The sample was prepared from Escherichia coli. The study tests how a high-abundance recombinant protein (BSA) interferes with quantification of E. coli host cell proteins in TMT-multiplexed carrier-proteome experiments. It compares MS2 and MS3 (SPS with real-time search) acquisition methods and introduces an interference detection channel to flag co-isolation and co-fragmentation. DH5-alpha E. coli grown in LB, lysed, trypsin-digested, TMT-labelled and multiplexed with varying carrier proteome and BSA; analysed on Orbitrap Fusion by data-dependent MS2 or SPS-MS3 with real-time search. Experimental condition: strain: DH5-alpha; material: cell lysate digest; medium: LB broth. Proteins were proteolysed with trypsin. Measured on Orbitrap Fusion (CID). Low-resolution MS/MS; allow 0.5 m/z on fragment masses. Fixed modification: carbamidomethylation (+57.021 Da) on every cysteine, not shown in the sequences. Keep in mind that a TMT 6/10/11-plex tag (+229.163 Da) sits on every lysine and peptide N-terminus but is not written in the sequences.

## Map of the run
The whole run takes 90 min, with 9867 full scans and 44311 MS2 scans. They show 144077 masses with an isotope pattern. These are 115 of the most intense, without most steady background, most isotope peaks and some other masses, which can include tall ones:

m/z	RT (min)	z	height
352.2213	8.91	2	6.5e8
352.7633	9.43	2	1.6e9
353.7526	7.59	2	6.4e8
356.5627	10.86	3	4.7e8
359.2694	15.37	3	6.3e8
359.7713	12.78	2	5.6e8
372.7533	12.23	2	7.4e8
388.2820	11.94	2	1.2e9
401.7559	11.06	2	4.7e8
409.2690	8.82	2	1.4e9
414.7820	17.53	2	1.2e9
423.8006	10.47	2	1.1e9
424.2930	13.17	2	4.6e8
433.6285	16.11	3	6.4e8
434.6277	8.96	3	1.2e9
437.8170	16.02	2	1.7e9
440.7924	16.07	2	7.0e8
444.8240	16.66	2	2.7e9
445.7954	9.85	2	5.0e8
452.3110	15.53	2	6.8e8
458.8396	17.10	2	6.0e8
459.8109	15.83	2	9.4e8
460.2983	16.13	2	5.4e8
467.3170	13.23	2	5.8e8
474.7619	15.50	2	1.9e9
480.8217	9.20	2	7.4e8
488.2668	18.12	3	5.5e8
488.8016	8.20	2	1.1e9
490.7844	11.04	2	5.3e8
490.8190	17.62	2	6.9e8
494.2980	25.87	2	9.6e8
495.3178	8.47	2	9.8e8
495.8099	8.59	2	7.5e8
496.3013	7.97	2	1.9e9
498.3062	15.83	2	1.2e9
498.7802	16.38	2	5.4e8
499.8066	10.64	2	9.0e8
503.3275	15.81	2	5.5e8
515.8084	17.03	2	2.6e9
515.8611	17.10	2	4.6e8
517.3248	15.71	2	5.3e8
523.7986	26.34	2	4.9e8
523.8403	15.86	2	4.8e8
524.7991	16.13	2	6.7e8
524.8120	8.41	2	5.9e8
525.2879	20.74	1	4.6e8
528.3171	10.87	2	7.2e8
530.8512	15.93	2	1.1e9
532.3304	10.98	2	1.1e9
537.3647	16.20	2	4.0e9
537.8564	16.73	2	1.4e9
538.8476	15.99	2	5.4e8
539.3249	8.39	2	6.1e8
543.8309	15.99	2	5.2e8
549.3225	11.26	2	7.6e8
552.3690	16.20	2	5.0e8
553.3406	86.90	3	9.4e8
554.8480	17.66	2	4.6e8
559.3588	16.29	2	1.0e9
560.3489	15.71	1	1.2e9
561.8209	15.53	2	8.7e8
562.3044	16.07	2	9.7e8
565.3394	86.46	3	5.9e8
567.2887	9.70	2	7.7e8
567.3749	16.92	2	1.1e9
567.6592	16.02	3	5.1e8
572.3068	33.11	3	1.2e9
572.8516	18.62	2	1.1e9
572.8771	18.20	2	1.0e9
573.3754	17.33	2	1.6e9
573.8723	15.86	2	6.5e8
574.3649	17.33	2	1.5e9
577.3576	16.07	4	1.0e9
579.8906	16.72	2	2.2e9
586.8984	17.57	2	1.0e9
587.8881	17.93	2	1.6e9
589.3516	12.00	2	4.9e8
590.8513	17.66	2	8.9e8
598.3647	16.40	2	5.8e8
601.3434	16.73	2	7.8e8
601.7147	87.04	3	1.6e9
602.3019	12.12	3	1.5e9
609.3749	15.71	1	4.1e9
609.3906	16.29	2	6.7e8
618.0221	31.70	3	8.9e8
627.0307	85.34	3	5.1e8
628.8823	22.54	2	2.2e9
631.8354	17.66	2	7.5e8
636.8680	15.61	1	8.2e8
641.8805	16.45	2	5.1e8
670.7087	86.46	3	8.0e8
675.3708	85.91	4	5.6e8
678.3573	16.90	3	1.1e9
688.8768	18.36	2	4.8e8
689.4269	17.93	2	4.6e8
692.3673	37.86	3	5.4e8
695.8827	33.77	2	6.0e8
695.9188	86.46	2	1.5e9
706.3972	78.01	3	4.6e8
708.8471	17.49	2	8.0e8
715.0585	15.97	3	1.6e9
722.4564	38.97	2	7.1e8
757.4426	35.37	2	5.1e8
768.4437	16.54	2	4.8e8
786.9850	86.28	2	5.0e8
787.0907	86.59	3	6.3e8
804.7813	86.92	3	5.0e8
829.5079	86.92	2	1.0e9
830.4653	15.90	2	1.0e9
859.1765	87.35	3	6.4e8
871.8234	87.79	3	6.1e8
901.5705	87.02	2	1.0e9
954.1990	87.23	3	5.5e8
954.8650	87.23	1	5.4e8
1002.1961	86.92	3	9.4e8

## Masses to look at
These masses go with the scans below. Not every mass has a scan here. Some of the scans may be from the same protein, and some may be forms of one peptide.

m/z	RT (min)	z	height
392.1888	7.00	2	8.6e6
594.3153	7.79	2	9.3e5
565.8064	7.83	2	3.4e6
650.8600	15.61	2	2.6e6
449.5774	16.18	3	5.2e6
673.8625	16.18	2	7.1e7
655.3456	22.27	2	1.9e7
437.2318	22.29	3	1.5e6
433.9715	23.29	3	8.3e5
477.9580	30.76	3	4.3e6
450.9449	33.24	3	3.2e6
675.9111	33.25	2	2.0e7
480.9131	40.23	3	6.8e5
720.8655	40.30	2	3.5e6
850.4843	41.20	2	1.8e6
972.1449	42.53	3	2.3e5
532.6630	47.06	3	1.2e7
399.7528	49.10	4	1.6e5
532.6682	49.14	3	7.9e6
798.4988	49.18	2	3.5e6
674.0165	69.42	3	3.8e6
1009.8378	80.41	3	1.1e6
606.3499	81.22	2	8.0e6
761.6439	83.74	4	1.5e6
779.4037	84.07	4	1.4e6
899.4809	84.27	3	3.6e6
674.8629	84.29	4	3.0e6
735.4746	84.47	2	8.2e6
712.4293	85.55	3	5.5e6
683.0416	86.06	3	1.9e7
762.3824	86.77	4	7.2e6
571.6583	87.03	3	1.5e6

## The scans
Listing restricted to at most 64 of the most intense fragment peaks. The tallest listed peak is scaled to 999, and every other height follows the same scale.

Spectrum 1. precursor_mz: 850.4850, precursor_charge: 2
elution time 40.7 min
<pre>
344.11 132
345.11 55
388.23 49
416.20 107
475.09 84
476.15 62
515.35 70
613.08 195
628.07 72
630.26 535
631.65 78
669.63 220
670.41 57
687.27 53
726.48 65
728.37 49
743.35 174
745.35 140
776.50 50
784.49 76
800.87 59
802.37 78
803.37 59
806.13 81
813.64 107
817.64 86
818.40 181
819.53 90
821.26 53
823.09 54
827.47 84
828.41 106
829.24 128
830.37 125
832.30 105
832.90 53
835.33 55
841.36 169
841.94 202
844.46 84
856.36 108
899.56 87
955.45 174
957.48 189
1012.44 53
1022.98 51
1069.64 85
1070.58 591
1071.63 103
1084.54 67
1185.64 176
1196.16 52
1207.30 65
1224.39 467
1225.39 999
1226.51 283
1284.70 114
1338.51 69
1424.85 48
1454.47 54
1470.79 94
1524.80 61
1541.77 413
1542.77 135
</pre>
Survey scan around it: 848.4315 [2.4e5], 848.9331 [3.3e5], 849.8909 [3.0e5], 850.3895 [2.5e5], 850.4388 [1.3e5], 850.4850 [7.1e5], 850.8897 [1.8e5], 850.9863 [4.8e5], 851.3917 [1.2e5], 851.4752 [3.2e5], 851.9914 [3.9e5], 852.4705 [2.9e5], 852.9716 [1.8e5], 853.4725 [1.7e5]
Explained peaks: 388.23: a2 | 416.20: b2 | 515.35: b3 | 630.26: b4 | 728.37: y7-NH3 | 743.35: b5 | 745.35: y7 | 827.47: y8-NH3 | 828.41: a6 | 841.36: parent-H2O++ | 844.46: y8 | 856.36: b6 | 955.45: b7 | 957.48: y9 | 1069.64: b8 | 1070.58: y10 | 1071.63: y10 M+1 | 1185.64: y11 | 1284.70: y12 | 1424.85: b12
Best candidate: GEVDILVNNAGITR
Confidence: 99%

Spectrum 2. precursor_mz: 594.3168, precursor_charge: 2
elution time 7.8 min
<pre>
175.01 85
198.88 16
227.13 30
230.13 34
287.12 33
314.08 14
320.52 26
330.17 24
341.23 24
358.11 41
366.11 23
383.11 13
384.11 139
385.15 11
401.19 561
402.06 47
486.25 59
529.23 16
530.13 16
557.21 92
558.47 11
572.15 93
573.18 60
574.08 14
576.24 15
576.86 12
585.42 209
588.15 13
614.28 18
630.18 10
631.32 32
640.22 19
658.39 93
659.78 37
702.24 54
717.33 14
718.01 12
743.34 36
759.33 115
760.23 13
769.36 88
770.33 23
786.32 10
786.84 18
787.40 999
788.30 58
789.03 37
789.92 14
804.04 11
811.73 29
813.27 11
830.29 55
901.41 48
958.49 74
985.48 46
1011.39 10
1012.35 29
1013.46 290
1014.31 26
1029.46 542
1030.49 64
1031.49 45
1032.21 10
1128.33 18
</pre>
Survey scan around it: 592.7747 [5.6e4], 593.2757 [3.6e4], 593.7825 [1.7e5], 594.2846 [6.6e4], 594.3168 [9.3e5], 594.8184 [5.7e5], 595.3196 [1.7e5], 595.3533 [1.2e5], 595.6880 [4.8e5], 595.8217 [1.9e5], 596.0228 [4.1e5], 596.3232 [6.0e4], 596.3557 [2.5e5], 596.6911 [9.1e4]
Explained peaks: 175.01: y1 | 330.17: a2 | 358.11: b2 | 384.11: y3-NH3 | 385.15: y3-NH3 M+1 | 401.19: y3 | 402.06: y3 M+1 | 486.25: b3 | 557.21: b4 | 585.42: parent-H2O++ | 631.32: y5 | 658.39: b5 | 702.24: y6 | 759.33: a6 | 769.36: b6-H2O | 787.40: b6 | 788.30: b6 M+1 | 830.29: y7 | 901.41: y8 | 985.48: a8 | 1013.46: b8 | 1014.31: b8 M+1
Best candidate: GAQATEPER
Confidence: 99%

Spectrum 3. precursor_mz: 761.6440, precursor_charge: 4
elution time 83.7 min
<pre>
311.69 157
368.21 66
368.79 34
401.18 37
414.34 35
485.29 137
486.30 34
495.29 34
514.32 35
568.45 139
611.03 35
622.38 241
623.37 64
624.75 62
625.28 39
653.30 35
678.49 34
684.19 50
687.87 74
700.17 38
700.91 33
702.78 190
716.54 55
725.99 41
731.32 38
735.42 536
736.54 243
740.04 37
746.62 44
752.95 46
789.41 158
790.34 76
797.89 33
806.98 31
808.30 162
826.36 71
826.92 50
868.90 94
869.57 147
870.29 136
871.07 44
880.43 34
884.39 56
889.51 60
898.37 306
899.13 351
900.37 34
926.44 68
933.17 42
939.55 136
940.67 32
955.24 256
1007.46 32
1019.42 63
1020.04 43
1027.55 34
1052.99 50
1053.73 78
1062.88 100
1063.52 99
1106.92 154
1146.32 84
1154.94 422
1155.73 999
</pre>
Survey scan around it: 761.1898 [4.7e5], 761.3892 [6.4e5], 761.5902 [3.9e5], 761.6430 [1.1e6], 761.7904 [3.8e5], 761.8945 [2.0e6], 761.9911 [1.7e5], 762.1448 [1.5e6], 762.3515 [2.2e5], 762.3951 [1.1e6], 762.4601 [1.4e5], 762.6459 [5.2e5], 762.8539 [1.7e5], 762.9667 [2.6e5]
Explained peaks: 311.69: b4++ | 414.34: b2 | 485.29: b3 | 486.30: b3 M+1 | 568.45: b9++ | 622.38: b4 | 623.37: b4 M+1 | 735.42: b5 | 736.54: b5 M+1 | 789.41: y6 | 790.34: y6 M+1 | 806.98: b14++ | 808.30: y21+++ | 826.36: y13++ | 870.29: y14++ | 880.43: b15++ | 898.37: y15++ | 926.44: y7 | 955.24: y16++ | 1019.42: y17++ | 1027.55: y8 | 1062.88: y18++ | 1106.92: y19++ | 1154.94: y20++
Best candidate: IAAHIPSSEIGSGYFQETHPQELFR
Confidence: 99%

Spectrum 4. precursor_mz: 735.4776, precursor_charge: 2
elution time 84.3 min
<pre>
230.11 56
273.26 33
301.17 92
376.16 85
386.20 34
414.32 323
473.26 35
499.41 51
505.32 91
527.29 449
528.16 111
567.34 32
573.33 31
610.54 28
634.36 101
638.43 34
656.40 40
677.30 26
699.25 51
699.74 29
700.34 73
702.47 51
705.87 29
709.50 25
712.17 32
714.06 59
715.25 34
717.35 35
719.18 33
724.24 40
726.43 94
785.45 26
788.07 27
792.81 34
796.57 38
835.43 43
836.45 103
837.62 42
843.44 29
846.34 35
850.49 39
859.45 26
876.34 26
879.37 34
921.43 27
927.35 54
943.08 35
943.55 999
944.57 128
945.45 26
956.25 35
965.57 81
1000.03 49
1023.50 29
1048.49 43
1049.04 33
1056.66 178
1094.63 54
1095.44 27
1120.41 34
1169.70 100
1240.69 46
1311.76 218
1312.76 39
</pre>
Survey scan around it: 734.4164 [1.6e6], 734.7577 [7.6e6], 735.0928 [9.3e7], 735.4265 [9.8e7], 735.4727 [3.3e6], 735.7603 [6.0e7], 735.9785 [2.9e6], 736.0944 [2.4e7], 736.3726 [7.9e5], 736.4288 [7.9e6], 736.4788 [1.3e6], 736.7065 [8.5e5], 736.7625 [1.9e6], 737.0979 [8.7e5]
Explained peaks: 273.26: a1 | 301.17: b1 | 376.16: y1 | 386.20: a2 | 414.32: b2 | 499.41: a3 | 505.32: y2 | 527.29: b3 | 528.16: b3 M+1 | 634.36: y3 | 709.50: a5 | 726.43: parent-H2O++ | 836.45: b6 | 837.62: b6 M+1 | 943.55: y6 | 944.57: y6 M+1 | 965.57: b7 | 1056.66: y7 | 1094.63: b8 | 1095.44: b8 M+1 | 1169.70: y8
Best candidate: ALLPLVEEK
Confidence: 99%

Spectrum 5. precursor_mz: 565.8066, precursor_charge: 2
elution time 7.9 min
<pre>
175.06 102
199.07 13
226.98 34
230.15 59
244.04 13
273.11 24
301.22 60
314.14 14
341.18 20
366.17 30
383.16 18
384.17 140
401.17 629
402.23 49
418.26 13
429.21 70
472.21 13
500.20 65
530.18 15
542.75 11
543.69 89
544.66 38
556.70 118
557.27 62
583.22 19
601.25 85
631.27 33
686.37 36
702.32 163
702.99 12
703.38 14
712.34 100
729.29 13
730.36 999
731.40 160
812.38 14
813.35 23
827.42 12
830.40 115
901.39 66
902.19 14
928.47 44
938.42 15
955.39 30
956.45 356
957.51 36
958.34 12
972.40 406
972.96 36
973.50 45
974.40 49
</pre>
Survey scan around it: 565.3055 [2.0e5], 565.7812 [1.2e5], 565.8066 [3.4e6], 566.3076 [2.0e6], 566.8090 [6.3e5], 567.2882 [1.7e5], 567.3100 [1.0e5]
Compared with scan 2, this peptide measures about 57.02 Da lighter. Shared peaks include scan 2's y1, y3, y5, y6 and y7. Moved by the same mass: that scan's b2 to 301.22 (b1 here), b3 to 429.21 (b2 here), b4 to 500.20 (b3 here), b5 to 601.25 (b4 here), b6 to 730.36 (b5 here).
Explained peaks: 175.06: y1 | 273.11: a1 | 301.22: b1 | 384.17: y3-NH3 | 401.17: y3 | 402.23: y3 M+1 | 429.21: b2 | 500.20: b3 | 556.70: parent-H2O++ | 601.25: b4 | 631.27: y5 | 702.32: y6 | 712.34: b5-H2O | 730.36: b5 | 731.40: b5 M+1 | 813.35: y7-NH3 | 827.42: b6 | 830.40: y7 | 928.47: a7 | 938.42: b7-H2O | 956.45: b7 | 957.51: b7 M+1
Best candidate: AQATEPER
Confidence: 99%

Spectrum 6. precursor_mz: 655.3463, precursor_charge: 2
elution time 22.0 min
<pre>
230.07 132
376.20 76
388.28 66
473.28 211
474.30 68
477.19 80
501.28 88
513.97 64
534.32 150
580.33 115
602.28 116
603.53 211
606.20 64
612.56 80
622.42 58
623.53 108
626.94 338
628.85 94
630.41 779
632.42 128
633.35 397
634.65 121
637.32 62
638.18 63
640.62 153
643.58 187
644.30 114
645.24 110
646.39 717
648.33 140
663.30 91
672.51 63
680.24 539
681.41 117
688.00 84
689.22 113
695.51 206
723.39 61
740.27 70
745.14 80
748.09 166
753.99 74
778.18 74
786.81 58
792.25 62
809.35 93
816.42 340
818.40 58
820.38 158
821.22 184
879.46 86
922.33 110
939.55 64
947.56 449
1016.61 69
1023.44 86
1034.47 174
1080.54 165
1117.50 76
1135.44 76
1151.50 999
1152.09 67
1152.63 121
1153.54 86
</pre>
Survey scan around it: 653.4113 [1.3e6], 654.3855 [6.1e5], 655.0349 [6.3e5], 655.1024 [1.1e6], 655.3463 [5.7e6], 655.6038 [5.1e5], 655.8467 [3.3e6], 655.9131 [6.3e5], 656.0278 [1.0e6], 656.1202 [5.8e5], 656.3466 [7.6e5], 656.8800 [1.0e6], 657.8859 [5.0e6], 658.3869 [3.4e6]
Explained peaks: 388.28: b2 | 473.28: a3 | 477.19: y4-NH3 | 501.28: b3 | 630.41: b4 | 646.39: parent-H2O++ | 663.30: y5-NH3 | 680.24: y5 | 681.41: y5 M+1 | 792.25: y6-NH3 | 809.35: y6 | 816.42: b5 | 922.33: y7 | 947.56: b6 | 1016.61: b7-H2O | 1023.44: y8 | 1034.47: b7 | 1117.50: b8-H2O | 1135.44: b8
Best candidate: GTIEWMSTR
Confidence: 99%

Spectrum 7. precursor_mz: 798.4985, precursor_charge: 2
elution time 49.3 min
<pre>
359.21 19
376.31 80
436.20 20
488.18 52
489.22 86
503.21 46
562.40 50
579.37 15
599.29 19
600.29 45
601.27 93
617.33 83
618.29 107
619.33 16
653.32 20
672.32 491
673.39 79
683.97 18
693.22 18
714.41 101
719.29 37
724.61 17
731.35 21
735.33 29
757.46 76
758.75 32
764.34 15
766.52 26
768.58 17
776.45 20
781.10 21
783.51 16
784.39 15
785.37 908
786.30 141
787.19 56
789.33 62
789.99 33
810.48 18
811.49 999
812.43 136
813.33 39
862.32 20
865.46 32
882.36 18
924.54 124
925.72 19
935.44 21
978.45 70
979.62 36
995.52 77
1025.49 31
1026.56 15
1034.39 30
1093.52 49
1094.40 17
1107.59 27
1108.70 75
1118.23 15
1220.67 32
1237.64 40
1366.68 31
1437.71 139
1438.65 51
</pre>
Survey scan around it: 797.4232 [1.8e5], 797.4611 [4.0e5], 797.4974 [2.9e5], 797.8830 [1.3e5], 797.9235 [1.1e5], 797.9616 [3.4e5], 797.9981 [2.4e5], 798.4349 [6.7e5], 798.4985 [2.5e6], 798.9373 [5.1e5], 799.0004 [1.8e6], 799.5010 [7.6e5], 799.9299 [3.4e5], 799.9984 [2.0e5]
Explained peaks: 376.31: y1 | 488.18: b2 | 489.22: y2 | 600.29: y3-NH3 | 601.27: b3 | 617.33: y3 | 672.32: b4 | 673.39: b4 M+1 | 714.41: y4 | 757.46: a5 | 785.37: b5 | 786.30: b5 M+1 | 789.33: parent-H2O++ | 811.49: y5 | 812.43: y5 M+1 | 865.46: b6-NH3 | 924.54: y6 | 925.72: y6 M+1 | 995.52: y7 | 1107.59: b8 | 1108.70: y8 | 1237.64: y9
Best candidate: EELAIPPQIK
Confidence: 99%

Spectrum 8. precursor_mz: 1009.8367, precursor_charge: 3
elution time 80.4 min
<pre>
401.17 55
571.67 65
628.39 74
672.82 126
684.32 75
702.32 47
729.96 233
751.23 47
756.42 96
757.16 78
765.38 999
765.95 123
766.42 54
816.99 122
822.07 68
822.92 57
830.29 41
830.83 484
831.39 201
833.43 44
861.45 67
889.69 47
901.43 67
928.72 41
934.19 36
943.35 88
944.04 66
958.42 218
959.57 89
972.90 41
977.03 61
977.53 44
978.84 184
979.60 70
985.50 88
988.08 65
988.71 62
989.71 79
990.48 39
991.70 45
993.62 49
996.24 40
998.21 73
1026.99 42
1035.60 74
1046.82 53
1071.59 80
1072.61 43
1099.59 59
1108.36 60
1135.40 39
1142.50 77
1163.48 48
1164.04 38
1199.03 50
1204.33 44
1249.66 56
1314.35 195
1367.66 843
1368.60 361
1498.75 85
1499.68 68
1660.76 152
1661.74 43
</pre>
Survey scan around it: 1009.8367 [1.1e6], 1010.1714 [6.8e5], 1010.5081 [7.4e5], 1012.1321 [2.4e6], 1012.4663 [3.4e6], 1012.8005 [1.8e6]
Compared with scan 2, this peptide measures about 1839.87 Da heavier. Recurring here: scan 2's y3, y6, y7 and y8.
Explained peaks: 401.17: y3 | 672.82: b11++ | 702.32: y6 | 729.96: b12++ | 756.42: b13-H2O++ | 765.38: b13++ | 830.29: y7 | 830.83: b14++ | 861.45: b6 | 901.43: y8 | 943.35: y18++ or b16++ | 958.42: y9 | 959.57: y9 M+1 | 978.84: b17++ | 1035.60: b18++ | 1071.59: y10 | 1072.61: y10 M+1 | 1099.59: b20++ | 1163.48: b21++ | 1199.03: b22++ | 1314.35: b24++ | 1367.66: y13 | 1368.60: y13 M+1 | 1498.75: y14 | 1499.68: y14 M+1 | 1660.76: b14 | 1661.74: b14 M+1
Best candidate: LLGSFNHGSMANAMPQALGAQATEPER
Confidence: 99%

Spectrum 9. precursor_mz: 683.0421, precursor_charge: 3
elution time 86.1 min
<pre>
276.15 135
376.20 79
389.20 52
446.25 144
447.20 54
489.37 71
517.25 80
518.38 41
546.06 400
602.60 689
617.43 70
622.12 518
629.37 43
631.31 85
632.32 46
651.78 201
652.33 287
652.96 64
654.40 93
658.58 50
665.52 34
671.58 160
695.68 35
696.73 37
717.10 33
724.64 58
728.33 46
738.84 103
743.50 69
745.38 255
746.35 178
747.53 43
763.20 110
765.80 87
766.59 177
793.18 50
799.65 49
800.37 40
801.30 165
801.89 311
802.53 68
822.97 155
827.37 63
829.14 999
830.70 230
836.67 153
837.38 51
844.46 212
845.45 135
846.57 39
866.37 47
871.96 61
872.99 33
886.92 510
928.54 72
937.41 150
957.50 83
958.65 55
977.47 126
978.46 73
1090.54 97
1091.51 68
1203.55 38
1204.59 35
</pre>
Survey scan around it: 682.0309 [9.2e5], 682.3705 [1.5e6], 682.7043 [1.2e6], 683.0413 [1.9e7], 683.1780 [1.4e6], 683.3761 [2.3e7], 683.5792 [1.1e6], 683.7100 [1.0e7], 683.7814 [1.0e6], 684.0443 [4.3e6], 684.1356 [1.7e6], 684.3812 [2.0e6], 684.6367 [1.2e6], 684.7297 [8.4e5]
Compared with scan 1, this peptide measures about 347.15 Da heavier. Shared peaks include scan 1's y7, y8 and y9. Shifted by that mass: scan 1's b4 to 977.47 (b7 here), b5 to 1090.54 (b8 here), b6 to 1203.55 (b9 here).
Explained peaks: 276.15: y2 | 389.20: y3 | 446.25: y4 | 447.20: y4 M+1 | 517.25: y5 | 546.06: b8++ | 602.60: b9++ | 631.31: y6 | 632.32: y6 M+1 | 652.33: b10++ | 728.33: y7-NH3 | 745.38: y7 | 765.80: b12++ | 800.37: y15-H2O++ | 801.89: b13++ | 844.46: y8 | 845.45: y8 M+1 | 886.92: b15++ | 937.41: b16++ | 957.50: y9 | 958.65: y9 M+1 | 977.47: b7 | 978.46: b7 M+1 | 1090.54: b8 | 1091.51: b8 M+1 | 1203.55: b9 | 1204.59: b9 M+1
Best candidate: AEFGEVDILVNNAGITR
Confidence: 90%

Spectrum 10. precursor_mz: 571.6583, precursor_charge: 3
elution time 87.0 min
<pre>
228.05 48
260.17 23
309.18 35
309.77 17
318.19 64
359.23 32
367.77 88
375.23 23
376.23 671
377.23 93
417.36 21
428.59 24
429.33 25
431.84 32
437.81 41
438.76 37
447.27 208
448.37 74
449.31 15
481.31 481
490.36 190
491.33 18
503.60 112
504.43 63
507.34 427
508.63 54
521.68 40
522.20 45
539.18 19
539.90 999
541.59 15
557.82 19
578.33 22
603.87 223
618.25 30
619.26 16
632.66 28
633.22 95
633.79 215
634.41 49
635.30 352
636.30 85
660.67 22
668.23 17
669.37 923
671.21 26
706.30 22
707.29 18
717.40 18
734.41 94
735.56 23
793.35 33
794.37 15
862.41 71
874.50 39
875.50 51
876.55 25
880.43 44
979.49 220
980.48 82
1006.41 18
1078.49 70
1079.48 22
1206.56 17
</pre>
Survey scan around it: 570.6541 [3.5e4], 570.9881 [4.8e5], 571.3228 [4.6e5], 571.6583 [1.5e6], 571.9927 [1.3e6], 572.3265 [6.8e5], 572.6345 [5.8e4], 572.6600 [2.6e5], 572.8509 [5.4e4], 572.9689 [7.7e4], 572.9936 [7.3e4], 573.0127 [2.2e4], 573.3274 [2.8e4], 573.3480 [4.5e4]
Explained peaks: 318.19: y3++ | 359.23: y1-NH3 | 367.77: y4++ | 376.23: y1 | 377.23: y1 M+1 | 417.36: y5++ | 431.84: b6-H2O++ | 481.31: b7-H2O++ | 490.36: b7++ | 507.34: y2 | 539.90: b8++ | 603.87: b9++ | 635.30: y3 | 636.30: y3 M+1 | 669.37: b10++ | 734.41: y4 | 735.56: y4 M+1 | 793.35: b5 | 794.37: b5 M+1 | 862.41: b6-H2O | 880.43: b6 | 979.49: b7 | 980.48: b7 M+1 | 1078.49: b8 | 1079.48: b8 M+1 | 1206.56: b9
Best candidate: MGDFLSVVQMK
Confidence: 99%

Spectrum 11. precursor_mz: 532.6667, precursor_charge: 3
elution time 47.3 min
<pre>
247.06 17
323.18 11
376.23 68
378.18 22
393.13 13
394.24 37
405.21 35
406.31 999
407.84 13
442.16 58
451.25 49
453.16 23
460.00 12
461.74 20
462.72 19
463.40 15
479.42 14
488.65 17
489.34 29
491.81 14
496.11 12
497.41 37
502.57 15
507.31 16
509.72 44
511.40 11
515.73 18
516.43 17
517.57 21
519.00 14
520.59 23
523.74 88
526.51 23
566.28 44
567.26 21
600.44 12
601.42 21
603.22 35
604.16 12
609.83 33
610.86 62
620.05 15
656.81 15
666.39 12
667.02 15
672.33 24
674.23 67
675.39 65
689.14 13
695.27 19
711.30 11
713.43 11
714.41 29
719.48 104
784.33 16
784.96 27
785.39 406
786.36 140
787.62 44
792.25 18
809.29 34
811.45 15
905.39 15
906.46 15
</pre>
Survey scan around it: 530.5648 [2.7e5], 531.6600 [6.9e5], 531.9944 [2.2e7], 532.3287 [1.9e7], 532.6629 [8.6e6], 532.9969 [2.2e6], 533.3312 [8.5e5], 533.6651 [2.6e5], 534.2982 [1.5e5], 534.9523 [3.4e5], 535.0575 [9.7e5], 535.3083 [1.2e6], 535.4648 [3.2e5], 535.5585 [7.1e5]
The same neutral mass as scan 7, in a different charge state, but 2 min earlier. Shared peaks include scan 7's b3, b4, b5, y1, y2 and y4.
Explained peaks: 376.23: y1 | 406.31: y5++ | 489.34: y2 | 601.42: b3 | 672.33: b4 | 714.41: y4 | 785.39: b5 | 786.36: b5 M+1
Best candidate: EELAIPPQIK
Confidence: 99%

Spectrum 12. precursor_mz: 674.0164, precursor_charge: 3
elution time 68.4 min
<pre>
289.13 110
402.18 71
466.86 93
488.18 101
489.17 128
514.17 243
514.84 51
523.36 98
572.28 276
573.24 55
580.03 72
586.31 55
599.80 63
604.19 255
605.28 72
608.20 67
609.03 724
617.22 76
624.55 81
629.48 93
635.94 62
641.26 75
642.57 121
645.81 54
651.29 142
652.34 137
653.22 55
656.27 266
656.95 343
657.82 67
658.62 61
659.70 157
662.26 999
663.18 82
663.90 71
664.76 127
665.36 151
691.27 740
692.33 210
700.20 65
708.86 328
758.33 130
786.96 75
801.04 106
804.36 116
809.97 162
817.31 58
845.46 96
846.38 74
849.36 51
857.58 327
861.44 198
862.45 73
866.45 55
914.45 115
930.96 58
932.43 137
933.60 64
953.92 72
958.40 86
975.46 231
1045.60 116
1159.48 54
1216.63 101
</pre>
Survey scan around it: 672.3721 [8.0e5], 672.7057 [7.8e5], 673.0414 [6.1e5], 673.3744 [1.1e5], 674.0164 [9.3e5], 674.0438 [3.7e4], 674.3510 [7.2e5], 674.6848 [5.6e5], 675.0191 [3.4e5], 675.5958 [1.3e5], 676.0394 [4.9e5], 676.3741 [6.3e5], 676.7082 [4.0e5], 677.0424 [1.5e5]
Explained peaks: 289.13: y2 | 402.18: y3 | 466.86: b7++ | 488.18: y9++ | 489.17: y4 | 523.36: b8++ | 572.28: b3 | 573.24: b3 M+1 | 586.31: y5-H2O | 599.80: b10-H2O++ | 604.19: y5 | 605.28: y5 M+1 | 609.03: b10++ | 645.81: y12++ | 656.27: b11-H2O++ or b4-NH3 | 665.36: b11++ or y13-H2O++ | 691.27: y6 | 692.33: y6 M+1 | 708.86: b12++ | 801.04: b14-H2O++ | 804.36: y7 | 809.97: b14++ | 845.46: b6 | 857.58: b15-H2O++ | 861.44: y8 | 862.45: y8 M+1 | 866.45: b15++ | 914.45: b7-H2O or b16-H2O++ | 932.43: b7 | 933.60: b7 M+1 | 958.40: y9-NH3 | 975.46: y9 | 1045.60: b8 | 1159.48: b9 | 1216.63: b10
Best candidate: WGVTGDSLNGLSDSLNR
Confidence: 99%

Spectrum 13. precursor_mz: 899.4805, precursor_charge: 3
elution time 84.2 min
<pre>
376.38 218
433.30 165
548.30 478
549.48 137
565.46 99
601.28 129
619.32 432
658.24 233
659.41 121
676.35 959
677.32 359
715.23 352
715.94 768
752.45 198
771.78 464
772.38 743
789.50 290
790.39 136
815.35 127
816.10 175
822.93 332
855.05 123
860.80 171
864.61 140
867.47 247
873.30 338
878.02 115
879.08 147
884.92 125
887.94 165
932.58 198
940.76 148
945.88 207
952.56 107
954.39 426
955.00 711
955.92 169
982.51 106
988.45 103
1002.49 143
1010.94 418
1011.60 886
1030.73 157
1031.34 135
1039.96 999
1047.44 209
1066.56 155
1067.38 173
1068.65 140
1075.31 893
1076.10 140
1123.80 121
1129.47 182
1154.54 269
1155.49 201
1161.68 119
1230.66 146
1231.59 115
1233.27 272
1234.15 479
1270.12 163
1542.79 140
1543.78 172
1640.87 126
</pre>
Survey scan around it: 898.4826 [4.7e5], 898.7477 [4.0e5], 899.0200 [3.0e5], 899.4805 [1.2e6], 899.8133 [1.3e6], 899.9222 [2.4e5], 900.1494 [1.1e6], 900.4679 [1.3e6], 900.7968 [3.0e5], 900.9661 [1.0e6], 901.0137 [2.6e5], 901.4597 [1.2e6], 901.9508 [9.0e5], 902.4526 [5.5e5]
Explained peaks: 376.38: y1 | 433.30: y2 | 548.30: y3 | 549.48: y3 M+1 | 601.28: y4-H2O | 619.32: y4 | 676.35: y5 | 677.32: y5 M+1 | 715.23: b13++ | 771.78: b14++ | 789.50: y6 | 790.39: y6 M+1 | 815.35: b15++ | 855.05: y15++ | 873.30: b16++ | 952.56: y7 | 954.39: b17++ | 988.45: b8 | 1010.94: b18++ | 1030.73: b19-H2O++ | 1039.96: b19++ | 1067.38: y8 | 1075.31: b20++ | 1154.54: y9 | 1155.49: y9 M+1 | 1230.66: b11 | 1231.59: b11 M+1 | 1542.79: b14
Best candidate: VIGTATSENGAQAISDYLGAN[Deamidated]GK
Confidence: 98%

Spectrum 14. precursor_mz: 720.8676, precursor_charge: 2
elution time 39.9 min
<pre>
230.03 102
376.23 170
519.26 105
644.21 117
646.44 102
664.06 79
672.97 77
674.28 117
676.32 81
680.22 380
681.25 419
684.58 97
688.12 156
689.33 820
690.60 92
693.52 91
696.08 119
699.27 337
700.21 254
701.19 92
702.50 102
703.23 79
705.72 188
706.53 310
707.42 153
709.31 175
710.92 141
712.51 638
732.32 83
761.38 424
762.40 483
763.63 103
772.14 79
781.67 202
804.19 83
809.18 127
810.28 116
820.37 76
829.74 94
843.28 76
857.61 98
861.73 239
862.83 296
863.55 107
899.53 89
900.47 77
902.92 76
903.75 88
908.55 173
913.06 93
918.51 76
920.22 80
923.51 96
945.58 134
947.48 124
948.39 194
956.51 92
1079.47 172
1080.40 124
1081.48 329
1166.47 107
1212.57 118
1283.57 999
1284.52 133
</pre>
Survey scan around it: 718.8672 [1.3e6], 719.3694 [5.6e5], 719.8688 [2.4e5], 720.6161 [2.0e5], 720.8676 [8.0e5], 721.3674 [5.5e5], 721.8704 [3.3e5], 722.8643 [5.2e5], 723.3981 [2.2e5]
Against scan 6, this peptide measures about 131.04 Da heavier. The peaks in common include that scan's y5 and y6. Shifted by that mass: that scan's b2 to 519.26 (b3 here), b4 to 761.38 (b5 here), b5 to 947.48 (b6 here).
Explained peaks: 519.26: b3 | 680.22: y5 | 761.38: b5 | 809.18: y6 | 947.48: b6
Best candidate: MGTIEWMSTR
Confidence: 90%

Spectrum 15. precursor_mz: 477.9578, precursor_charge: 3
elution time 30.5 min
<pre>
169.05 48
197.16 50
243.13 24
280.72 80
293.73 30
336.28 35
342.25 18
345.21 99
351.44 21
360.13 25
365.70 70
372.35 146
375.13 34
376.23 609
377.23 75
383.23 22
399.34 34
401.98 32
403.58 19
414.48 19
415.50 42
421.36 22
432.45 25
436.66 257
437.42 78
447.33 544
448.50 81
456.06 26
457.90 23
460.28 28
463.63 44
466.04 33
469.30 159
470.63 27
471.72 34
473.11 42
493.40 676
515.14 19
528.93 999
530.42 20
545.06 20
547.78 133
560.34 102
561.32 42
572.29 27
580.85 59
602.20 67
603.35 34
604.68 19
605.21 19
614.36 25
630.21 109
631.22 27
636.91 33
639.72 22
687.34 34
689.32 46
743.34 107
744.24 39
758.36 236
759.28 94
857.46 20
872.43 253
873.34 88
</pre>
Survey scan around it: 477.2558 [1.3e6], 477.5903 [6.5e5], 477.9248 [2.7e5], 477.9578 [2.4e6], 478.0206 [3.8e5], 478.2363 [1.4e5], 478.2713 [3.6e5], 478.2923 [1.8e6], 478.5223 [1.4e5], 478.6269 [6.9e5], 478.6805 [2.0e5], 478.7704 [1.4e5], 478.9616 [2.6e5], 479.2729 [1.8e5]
Explained peaks: 345.21: y4++ | 372.35: b5++ | 376.23: y1 | 377.23: y1 M+1 | 436.66: b6++ | 447.33: y2 | 448.50: y2 M+1 | 493.40: b7++ | 528.93: b8++ | 560.34: y3 | 561.32: y3 M+1 | 630.21: b4 | 631.22: b4 M+1 | 689.32: y4 | 743.34: b5 | 744.24: b5 M+1 | 872.43: b6 | 873.34: b6 M+1
Best candidate: GDEVIELAK
Confidence: 99%

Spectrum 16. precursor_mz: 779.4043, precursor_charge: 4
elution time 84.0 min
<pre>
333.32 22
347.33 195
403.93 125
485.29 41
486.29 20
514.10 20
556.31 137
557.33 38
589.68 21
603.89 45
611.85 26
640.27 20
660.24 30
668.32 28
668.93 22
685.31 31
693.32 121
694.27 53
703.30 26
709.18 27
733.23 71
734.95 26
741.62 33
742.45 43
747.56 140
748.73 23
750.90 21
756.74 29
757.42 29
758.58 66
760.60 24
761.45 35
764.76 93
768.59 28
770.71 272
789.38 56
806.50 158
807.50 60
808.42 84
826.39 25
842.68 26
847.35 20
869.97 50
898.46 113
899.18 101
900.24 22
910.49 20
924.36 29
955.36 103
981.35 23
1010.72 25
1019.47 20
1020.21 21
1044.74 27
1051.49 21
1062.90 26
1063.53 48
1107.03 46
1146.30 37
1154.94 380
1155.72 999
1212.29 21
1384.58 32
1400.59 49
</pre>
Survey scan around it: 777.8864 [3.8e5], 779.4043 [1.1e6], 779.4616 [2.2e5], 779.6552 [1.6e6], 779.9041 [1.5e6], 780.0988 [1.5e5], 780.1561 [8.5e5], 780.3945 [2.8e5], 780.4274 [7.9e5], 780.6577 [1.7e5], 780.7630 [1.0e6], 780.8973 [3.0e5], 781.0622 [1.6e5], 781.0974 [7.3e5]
Against scan 3, the neutral mass is about 71.04 Da heavier. Shared peaks include that scan's y6, y13++, y14++, y15++, y16++, y18++ and y20++. Shifted by that mass, divided by the ion's charge: that scan's b2 to 485.29 (b3 here), b3 to 556.31 (b4 here), b4 to 693.32 (b5 here), b4++ to 347.33 (b5++ here), b5 to 806.50 (b6 here).
Explained peaks: 347.33: b5++ | 403.93: b6++ | 485.29: b3 | 556.31: b4 | 557.33: b4 M+1 | 693.32: b5 | 694.27: b5 M+1 | 764.76: y20-H2O+++ or y20-NH3+++ | 789.38: y6 | 806.50: b6 | 807.50: b6 M+1 | 808.42: b21+++ or y21+++ | 826.39: y13++ | 869.97: y14++ | 898.46: y15++ | 955.36: y16++ | 1062.90: y18++ | 1154.94: y20++
Best candidate: AIAAHIPSSEIGSGYFQETHPQELFR
Confidence: 99%

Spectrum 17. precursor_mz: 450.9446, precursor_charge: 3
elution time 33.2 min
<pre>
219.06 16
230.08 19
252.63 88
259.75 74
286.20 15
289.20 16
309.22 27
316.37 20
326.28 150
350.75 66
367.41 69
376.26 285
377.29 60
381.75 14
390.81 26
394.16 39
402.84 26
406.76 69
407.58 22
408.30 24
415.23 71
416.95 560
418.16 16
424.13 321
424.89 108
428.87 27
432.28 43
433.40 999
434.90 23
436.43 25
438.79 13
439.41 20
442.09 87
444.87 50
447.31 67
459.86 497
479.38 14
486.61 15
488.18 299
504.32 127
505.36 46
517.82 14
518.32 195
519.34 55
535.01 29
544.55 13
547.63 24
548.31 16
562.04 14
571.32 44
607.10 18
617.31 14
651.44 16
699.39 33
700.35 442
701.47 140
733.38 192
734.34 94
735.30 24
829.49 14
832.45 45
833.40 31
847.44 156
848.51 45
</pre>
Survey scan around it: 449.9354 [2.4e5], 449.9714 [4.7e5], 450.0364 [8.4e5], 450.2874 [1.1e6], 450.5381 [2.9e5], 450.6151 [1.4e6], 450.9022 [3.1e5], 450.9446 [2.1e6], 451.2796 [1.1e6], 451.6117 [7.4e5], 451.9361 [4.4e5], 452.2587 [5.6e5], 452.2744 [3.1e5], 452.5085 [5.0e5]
Explained peaks: 252.63: y3++ | 326.28: y4++ | 350.75: b4++ | 376.26: y1 | 377.29: y1 M+1 | 390.81: y5++ | 424.13: b5++ | 433.40: y2 | 459.86: b6++ | 504.32: y3 | 505.36: y3 M+1 | 571.32: b3 | 651.44: y4 | 700.35: b4 | 701.47: b4 M+1 | 847.44: b5 | 848.51: b5 M+1
Best candidate: ELVEFAGK
Confidence: 98%

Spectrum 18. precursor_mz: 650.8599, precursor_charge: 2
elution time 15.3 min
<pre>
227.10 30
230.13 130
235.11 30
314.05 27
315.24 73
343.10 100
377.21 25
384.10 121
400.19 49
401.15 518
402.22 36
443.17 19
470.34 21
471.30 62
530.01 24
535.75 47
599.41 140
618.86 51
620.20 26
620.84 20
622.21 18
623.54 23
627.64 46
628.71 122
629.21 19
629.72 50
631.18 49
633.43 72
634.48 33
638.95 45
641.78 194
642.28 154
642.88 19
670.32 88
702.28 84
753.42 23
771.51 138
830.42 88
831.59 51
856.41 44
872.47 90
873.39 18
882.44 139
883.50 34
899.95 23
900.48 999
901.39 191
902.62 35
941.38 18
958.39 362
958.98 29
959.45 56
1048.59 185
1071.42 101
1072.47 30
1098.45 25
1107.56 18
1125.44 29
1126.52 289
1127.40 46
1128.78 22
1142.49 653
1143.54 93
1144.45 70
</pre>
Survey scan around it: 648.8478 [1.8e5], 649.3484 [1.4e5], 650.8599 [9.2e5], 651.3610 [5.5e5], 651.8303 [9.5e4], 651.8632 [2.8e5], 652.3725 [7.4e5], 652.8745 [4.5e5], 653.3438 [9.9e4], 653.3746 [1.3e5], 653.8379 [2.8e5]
Compared with scan 2, the neutral mass is about 113.09 Da heavier. Recurring here: that scan's y3, y5, y6, y7 and y8. Moved by the same mass: that scan's b2 to 471.30 (b3 here), b3 to 599.41 (b4 here), b4 to 670.32 (b5 here), b5 to 771.51 (b6 here), b6 to 900.48 (b7 here).
Explained peaks: 315.24: a1 | 343.10: b1 | 384.10: y3-NH3 | 400.19: b2 | 401.15: y3 | 402.22: y3 M+1 | 443.17: a3 | 471.30: b3 | 599.41: b4 | 631.18: y5 | 641.78: parent-H2O++ | 670.32: b5 | 702.28: y6 | 753.42: b6-H2O | 771.51: b6 | 830.42: y7 | 831.59: y7 M+1 | 872.47: a7 | 882.44: b7-H2O | 900.48: b7 | 901.39: y8 | 941.38: y9-NH3 | 958.39: y9 | 1126.52: b9 | 1127.40: b9 M+1
Best candidate: LGAQATEPER
Confidence: 99%

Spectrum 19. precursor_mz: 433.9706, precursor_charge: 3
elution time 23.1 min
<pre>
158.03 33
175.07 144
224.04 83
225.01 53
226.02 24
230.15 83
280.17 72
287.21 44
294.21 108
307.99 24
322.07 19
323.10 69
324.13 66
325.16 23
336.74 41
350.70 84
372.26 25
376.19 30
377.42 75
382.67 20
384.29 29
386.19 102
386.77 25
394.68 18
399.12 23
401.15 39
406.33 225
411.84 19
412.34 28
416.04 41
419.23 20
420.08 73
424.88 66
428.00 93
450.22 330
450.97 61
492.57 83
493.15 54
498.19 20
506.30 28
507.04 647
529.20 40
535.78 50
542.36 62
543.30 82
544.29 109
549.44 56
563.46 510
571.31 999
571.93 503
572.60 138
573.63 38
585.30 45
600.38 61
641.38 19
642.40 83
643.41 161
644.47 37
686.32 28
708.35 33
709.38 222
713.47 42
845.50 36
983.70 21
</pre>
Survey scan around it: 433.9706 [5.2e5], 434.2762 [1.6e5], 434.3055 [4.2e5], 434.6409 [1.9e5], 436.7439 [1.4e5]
Explained peaks: 175.07: y1 | 294.21: b1++ | 350.70: b2++ | 384.29: y3-NH3 | 386.19: b3++ | 401.15: y3 | 428.00: parent-H2O+++ | 450.22: b4++ | 507.04: b5++ | 529.20: y4 | 563.46: b6++ | 600.38: y5 | 713.47: y6
Best candidate: KLAQLLR
Confidence: 90%

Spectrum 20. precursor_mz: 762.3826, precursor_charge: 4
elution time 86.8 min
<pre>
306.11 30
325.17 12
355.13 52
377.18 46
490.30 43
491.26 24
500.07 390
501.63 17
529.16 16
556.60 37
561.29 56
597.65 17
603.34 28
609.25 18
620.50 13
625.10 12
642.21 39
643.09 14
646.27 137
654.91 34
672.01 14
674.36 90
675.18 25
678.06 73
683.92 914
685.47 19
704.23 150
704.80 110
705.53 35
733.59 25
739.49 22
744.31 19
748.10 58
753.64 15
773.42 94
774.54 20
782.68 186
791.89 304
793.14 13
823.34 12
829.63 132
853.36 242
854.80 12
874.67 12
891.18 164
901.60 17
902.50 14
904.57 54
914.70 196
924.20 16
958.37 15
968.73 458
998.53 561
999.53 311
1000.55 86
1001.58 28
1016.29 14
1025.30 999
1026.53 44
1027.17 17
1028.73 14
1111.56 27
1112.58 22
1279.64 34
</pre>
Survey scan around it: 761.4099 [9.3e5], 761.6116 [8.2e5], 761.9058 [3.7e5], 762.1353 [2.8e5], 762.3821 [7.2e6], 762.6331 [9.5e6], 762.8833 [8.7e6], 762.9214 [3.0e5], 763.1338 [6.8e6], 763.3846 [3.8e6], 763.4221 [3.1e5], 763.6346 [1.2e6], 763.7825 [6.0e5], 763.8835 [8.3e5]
Explained peaks: 306.11: y2 | 377.18: y3 | 490.30: y4 | 500.07: y9++ | 561.29: y5 | 654.91: b8++ | 674.36: y6 | 675.18: y6 M+1 | 704.23: b9++ | 733.59: y13++ | 773.42: y7 | 774.54: y7 M+1 | 904.57: b13++ | 968.73: b14++ | 998.53: y9 | 999.53: y9 M+1 | 1025.30: b15++ | 1111.56: y10 | 1112.58: y10 M+1
Best candidate: ECSHYCELVSSPEQIPQVLAIAMR
Confidence: 99%

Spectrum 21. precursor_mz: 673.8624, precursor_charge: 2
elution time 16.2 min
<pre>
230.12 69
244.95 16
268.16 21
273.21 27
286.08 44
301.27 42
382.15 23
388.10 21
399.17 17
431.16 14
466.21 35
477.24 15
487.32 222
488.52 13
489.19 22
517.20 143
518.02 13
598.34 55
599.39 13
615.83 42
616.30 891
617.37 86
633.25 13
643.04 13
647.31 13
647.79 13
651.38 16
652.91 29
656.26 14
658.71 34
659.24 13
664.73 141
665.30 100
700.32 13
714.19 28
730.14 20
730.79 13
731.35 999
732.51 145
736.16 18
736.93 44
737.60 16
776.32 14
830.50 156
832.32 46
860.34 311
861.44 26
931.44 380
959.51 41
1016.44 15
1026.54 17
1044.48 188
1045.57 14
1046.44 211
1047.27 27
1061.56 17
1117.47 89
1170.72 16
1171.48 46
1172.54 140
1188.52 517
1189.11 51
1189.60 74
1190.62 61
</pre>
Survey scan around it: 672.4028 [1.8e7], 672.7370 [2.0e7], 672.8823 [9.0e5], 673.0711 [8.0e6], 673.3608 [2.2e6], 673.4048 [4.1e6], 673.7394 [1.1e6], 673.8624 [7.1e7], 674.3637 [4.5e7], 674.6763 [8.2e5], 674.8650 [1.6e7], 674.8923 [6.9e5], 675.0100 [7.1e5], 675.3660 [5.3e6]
Explained peaks: 273.21: a1 | 286.08: y2-NH3 | 301.27: b1 | 388.10: b2 | 487.32: y4 | 488.52: y4 M+1 | 489.19: a3 | 517.20: b3 | 518.02: b3 M+1 | 616.30: y5 or b4 | 664.73: parent-H2O++ | 731.35: y6 | 732.51: y6 M+1 | 830.50: y7 | 832.32: a6 | 860.34: b6 | 861.44: b6 M+1 | 931.44: b7 | 959.51: y8 | 1044.48: b8 | 1045.57: b8 M+1 | 1046.44: y9 | 1047.27: y9 M+1 | 1172.54: b9
Best candidate: ASEVDEALQR
Confidence: 99%

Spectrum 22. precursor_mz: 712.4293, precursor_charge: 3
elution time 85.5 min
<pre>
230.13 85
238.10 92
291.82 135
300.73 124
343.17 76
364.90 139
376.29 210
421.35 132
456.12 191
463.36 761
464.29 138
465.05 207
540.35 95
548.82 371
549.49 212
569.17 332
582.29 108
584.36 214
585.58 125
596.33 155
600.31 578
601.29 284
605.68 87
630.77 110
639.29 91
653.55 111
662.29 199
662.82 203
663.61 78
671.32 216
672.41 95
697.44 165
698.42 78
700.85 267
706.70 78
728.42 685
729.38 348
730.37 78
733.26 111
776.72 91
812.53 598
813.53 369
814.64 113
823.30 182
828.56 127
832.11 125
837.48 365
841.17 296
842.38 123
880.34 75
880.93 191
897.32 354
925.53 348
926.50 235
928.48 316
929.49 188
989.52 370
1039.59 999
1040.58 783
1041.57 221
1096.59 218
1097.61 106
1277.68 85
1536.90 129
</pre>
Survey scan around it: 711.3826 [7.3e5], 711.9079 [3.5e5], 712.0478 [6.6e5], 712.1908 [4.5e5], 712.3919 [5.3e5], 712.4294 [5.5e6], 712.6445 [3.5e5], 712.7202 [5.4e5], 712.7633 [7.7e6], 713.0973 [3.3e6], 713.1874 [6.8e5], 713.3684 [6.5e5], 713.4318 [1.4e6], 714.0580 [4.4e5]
Explained peaks: 300.73: y3++ | 343.17: b1 | 364.90: y5++ | 376.29: y1 | 421.35: y6++ | 463.36: y2 | 464.29: y2 M+1 | 548.82: y9++ | 569.17: b8++ | 582.29: y3-H2O | 584.36: b3 | 600.31: y3 | 601.29: y3 M+1 | 605.68: y10++ | 662.82: y11++ | 671.32: y4 | 672.41: y4 M+1 | 697.44: b4 | 698.42: b4 M+1 | 706.70: parent-H2O+++ | 728.42: y5 | 729.38: y5 M+1 | 733.26: b12++ | 776.72: y13++ | 812.53: b5 | 813.53: b5 M+1 | 837.48: b14++ | 880.93: b15++ | 897.32: y15++ | 925.53: b6 | 926.50: b6 M+1 | 928.48: y7 | 929.49: y7 M+1 | 1039.59: b7 | 1040.58: b7 M+1 | 1096.59: y9 | 1097.61: y9 M+1 | 1277.68: b10-NH3
Best candidate: IIQIDINPASIGAHSK
Confidence: 99%

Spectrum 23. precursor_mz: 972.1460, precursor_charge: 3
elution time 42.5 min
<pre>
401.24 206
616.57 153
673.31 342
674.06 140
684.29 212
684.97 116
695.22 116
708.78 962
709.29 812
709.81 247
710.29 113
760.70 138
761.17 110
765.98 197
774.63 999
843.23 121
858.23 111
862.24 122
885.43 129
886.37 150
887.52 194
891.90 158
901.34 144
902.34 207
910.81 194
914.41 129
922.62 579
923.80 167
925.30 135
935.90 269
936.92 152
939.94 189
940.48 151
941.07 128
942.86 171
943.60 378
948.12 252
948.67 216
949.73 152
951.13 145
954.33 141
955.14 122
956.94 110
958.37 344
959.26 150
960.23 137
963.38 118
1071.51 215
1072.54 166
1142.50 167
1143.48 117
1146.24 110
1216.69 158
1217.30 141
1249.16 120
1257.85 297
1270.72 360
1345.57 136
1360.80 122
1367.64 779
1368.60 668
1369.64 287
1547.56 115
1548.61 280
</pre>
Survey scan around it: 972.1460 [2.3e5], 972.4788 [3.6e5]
Against scan 8, this peptide measures about 113.07 Da lighter. Recurring here: scan 8's y3, y8, y9, y10 and y13. Shifted by that mass, divided by the ion's charge: that scan's b11++ to 616.57 (b10++ here), b12++ to 673.31 (b11++ here), b13++ to 708.78 (b12++ here), b14 to 1547.56 (b13 here), b14++ to 774.63 (b13++ here).
Explained peaks: 401.24: y3 | 616.57: b10++ | 673.31: b11++ | 684.29: y13++ or y6-H2O | 708.78: b12++ | 761.17: y22+++ | 774.63: b13++ | 858.23: y25+++ | 885.43: b6 | 901.34: y8 | 922.62: b16++ | 940.48: y9-H2O | 943.60: y18++ | 958.37: y9 | 959.26: y9 M+1 | 1071.51: y10 | 1072.54: y10 M+1 | 1257.85: b23++ or y24++ | 1270.72: y12 | 1345.57: b11 | 1367.64: y13 | 1368.60: y13 M+1 | 1547.56: b13
Best candidate: LGSFNHGSMANAMPQALGAQATEPER
Confidence: 99%

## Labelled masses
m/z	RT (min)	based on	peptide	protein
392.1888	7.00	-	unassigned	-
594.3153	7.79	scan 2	GAQATEPER	poxB
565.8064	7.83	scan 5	AQATEPER	poxB
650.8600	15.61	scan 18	LGAQATEPER	poxB
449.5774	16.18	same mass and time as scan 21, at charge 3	ASEVDEALQR	poxB
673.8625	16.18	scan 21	ASEVDEALQR	poxB
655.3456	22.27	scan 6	GTIEWMSTR	poxB
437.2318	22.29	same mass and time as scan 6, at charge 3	GTIEWMSTR	poxB
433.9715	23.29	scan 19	KLAQLLR	poxB
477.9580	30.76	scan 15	GDEVIELAK	poxB
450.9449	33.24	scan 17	ELVEFAGK	poxB
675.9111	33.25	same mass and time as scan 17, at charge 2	ELVEFAGK	poxB
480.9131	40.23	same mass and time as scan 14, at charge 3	MGTIEWMSTR	poxB
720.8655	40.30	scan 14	MGTIEWMSTR	poxB
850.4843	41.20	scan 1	GEVDILVNNAGITR	fabG
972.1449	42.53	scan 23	LGSFNHGSMANAMPQALGAQATEPER	poxB
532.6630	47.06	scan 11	EELAIPPQIK	poxB
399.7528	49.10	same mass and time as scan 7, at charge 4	EELAIPPQIK	poxB
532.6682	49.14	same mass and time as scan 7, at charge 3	EELAIPPQIK	poxB
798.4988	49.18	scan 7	EELAIPPQIK	poxB
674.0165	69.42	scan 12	WGVTGDSLNGLSDSLNR	poxB
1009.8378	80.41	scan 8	LLGSFNHGSMANAMPQALGAQATEPER	poxB
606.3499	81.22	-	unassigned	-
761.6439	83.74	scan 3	IAAHIPSSEIGSGYFQETHPQELFR	poxB
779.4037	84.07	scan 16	AIAAHIPSSEIGSGYFQETHPQELFR	poxB
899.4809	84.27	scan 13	VIGTATSENGAQAISDYLGAN[Deamidated]GK	fabG
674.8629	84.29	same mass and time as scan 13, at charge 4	VIGTATSENGAQAISDYLGAN[Deamidated]GK	fabG
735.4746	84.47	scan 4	ALLPLVEEK	poxB
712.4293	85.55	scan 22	IIQIDINPASIGAHSK	poxB
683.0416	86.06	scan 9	AEFGEVDILVNNAGITR	fabG
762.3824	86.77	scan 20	ECSHYCELVSSPEQIPQVLAIAMR	poxB
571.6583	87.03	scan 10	MGDFLSVVQMK	poxB

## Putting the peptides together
- Scans 1, 9 and 13: 3 peptides of 3-oxoacyl-[acyl-carrier-protein] reductase FabG (fabG, P0AEK2). These scans cover residues 32-54 and 75-91 of its 244 residues.
- Scans 2, 3, 4, 5, 6, 7, 8, 10, 11, 12, 14, 15, 16, 17, 18, 19, 20, 21, 22 and 23: 19 peptides of Pyruvate dehydrogenase [ubiquinone] (poxB, P07003). These scans cover residues 22-48, 97-146, 193-199, 218-225, 288-303, 318-326, 399-425, 440-450, 504-513, 530-539 and 559-567 of its 572 residues.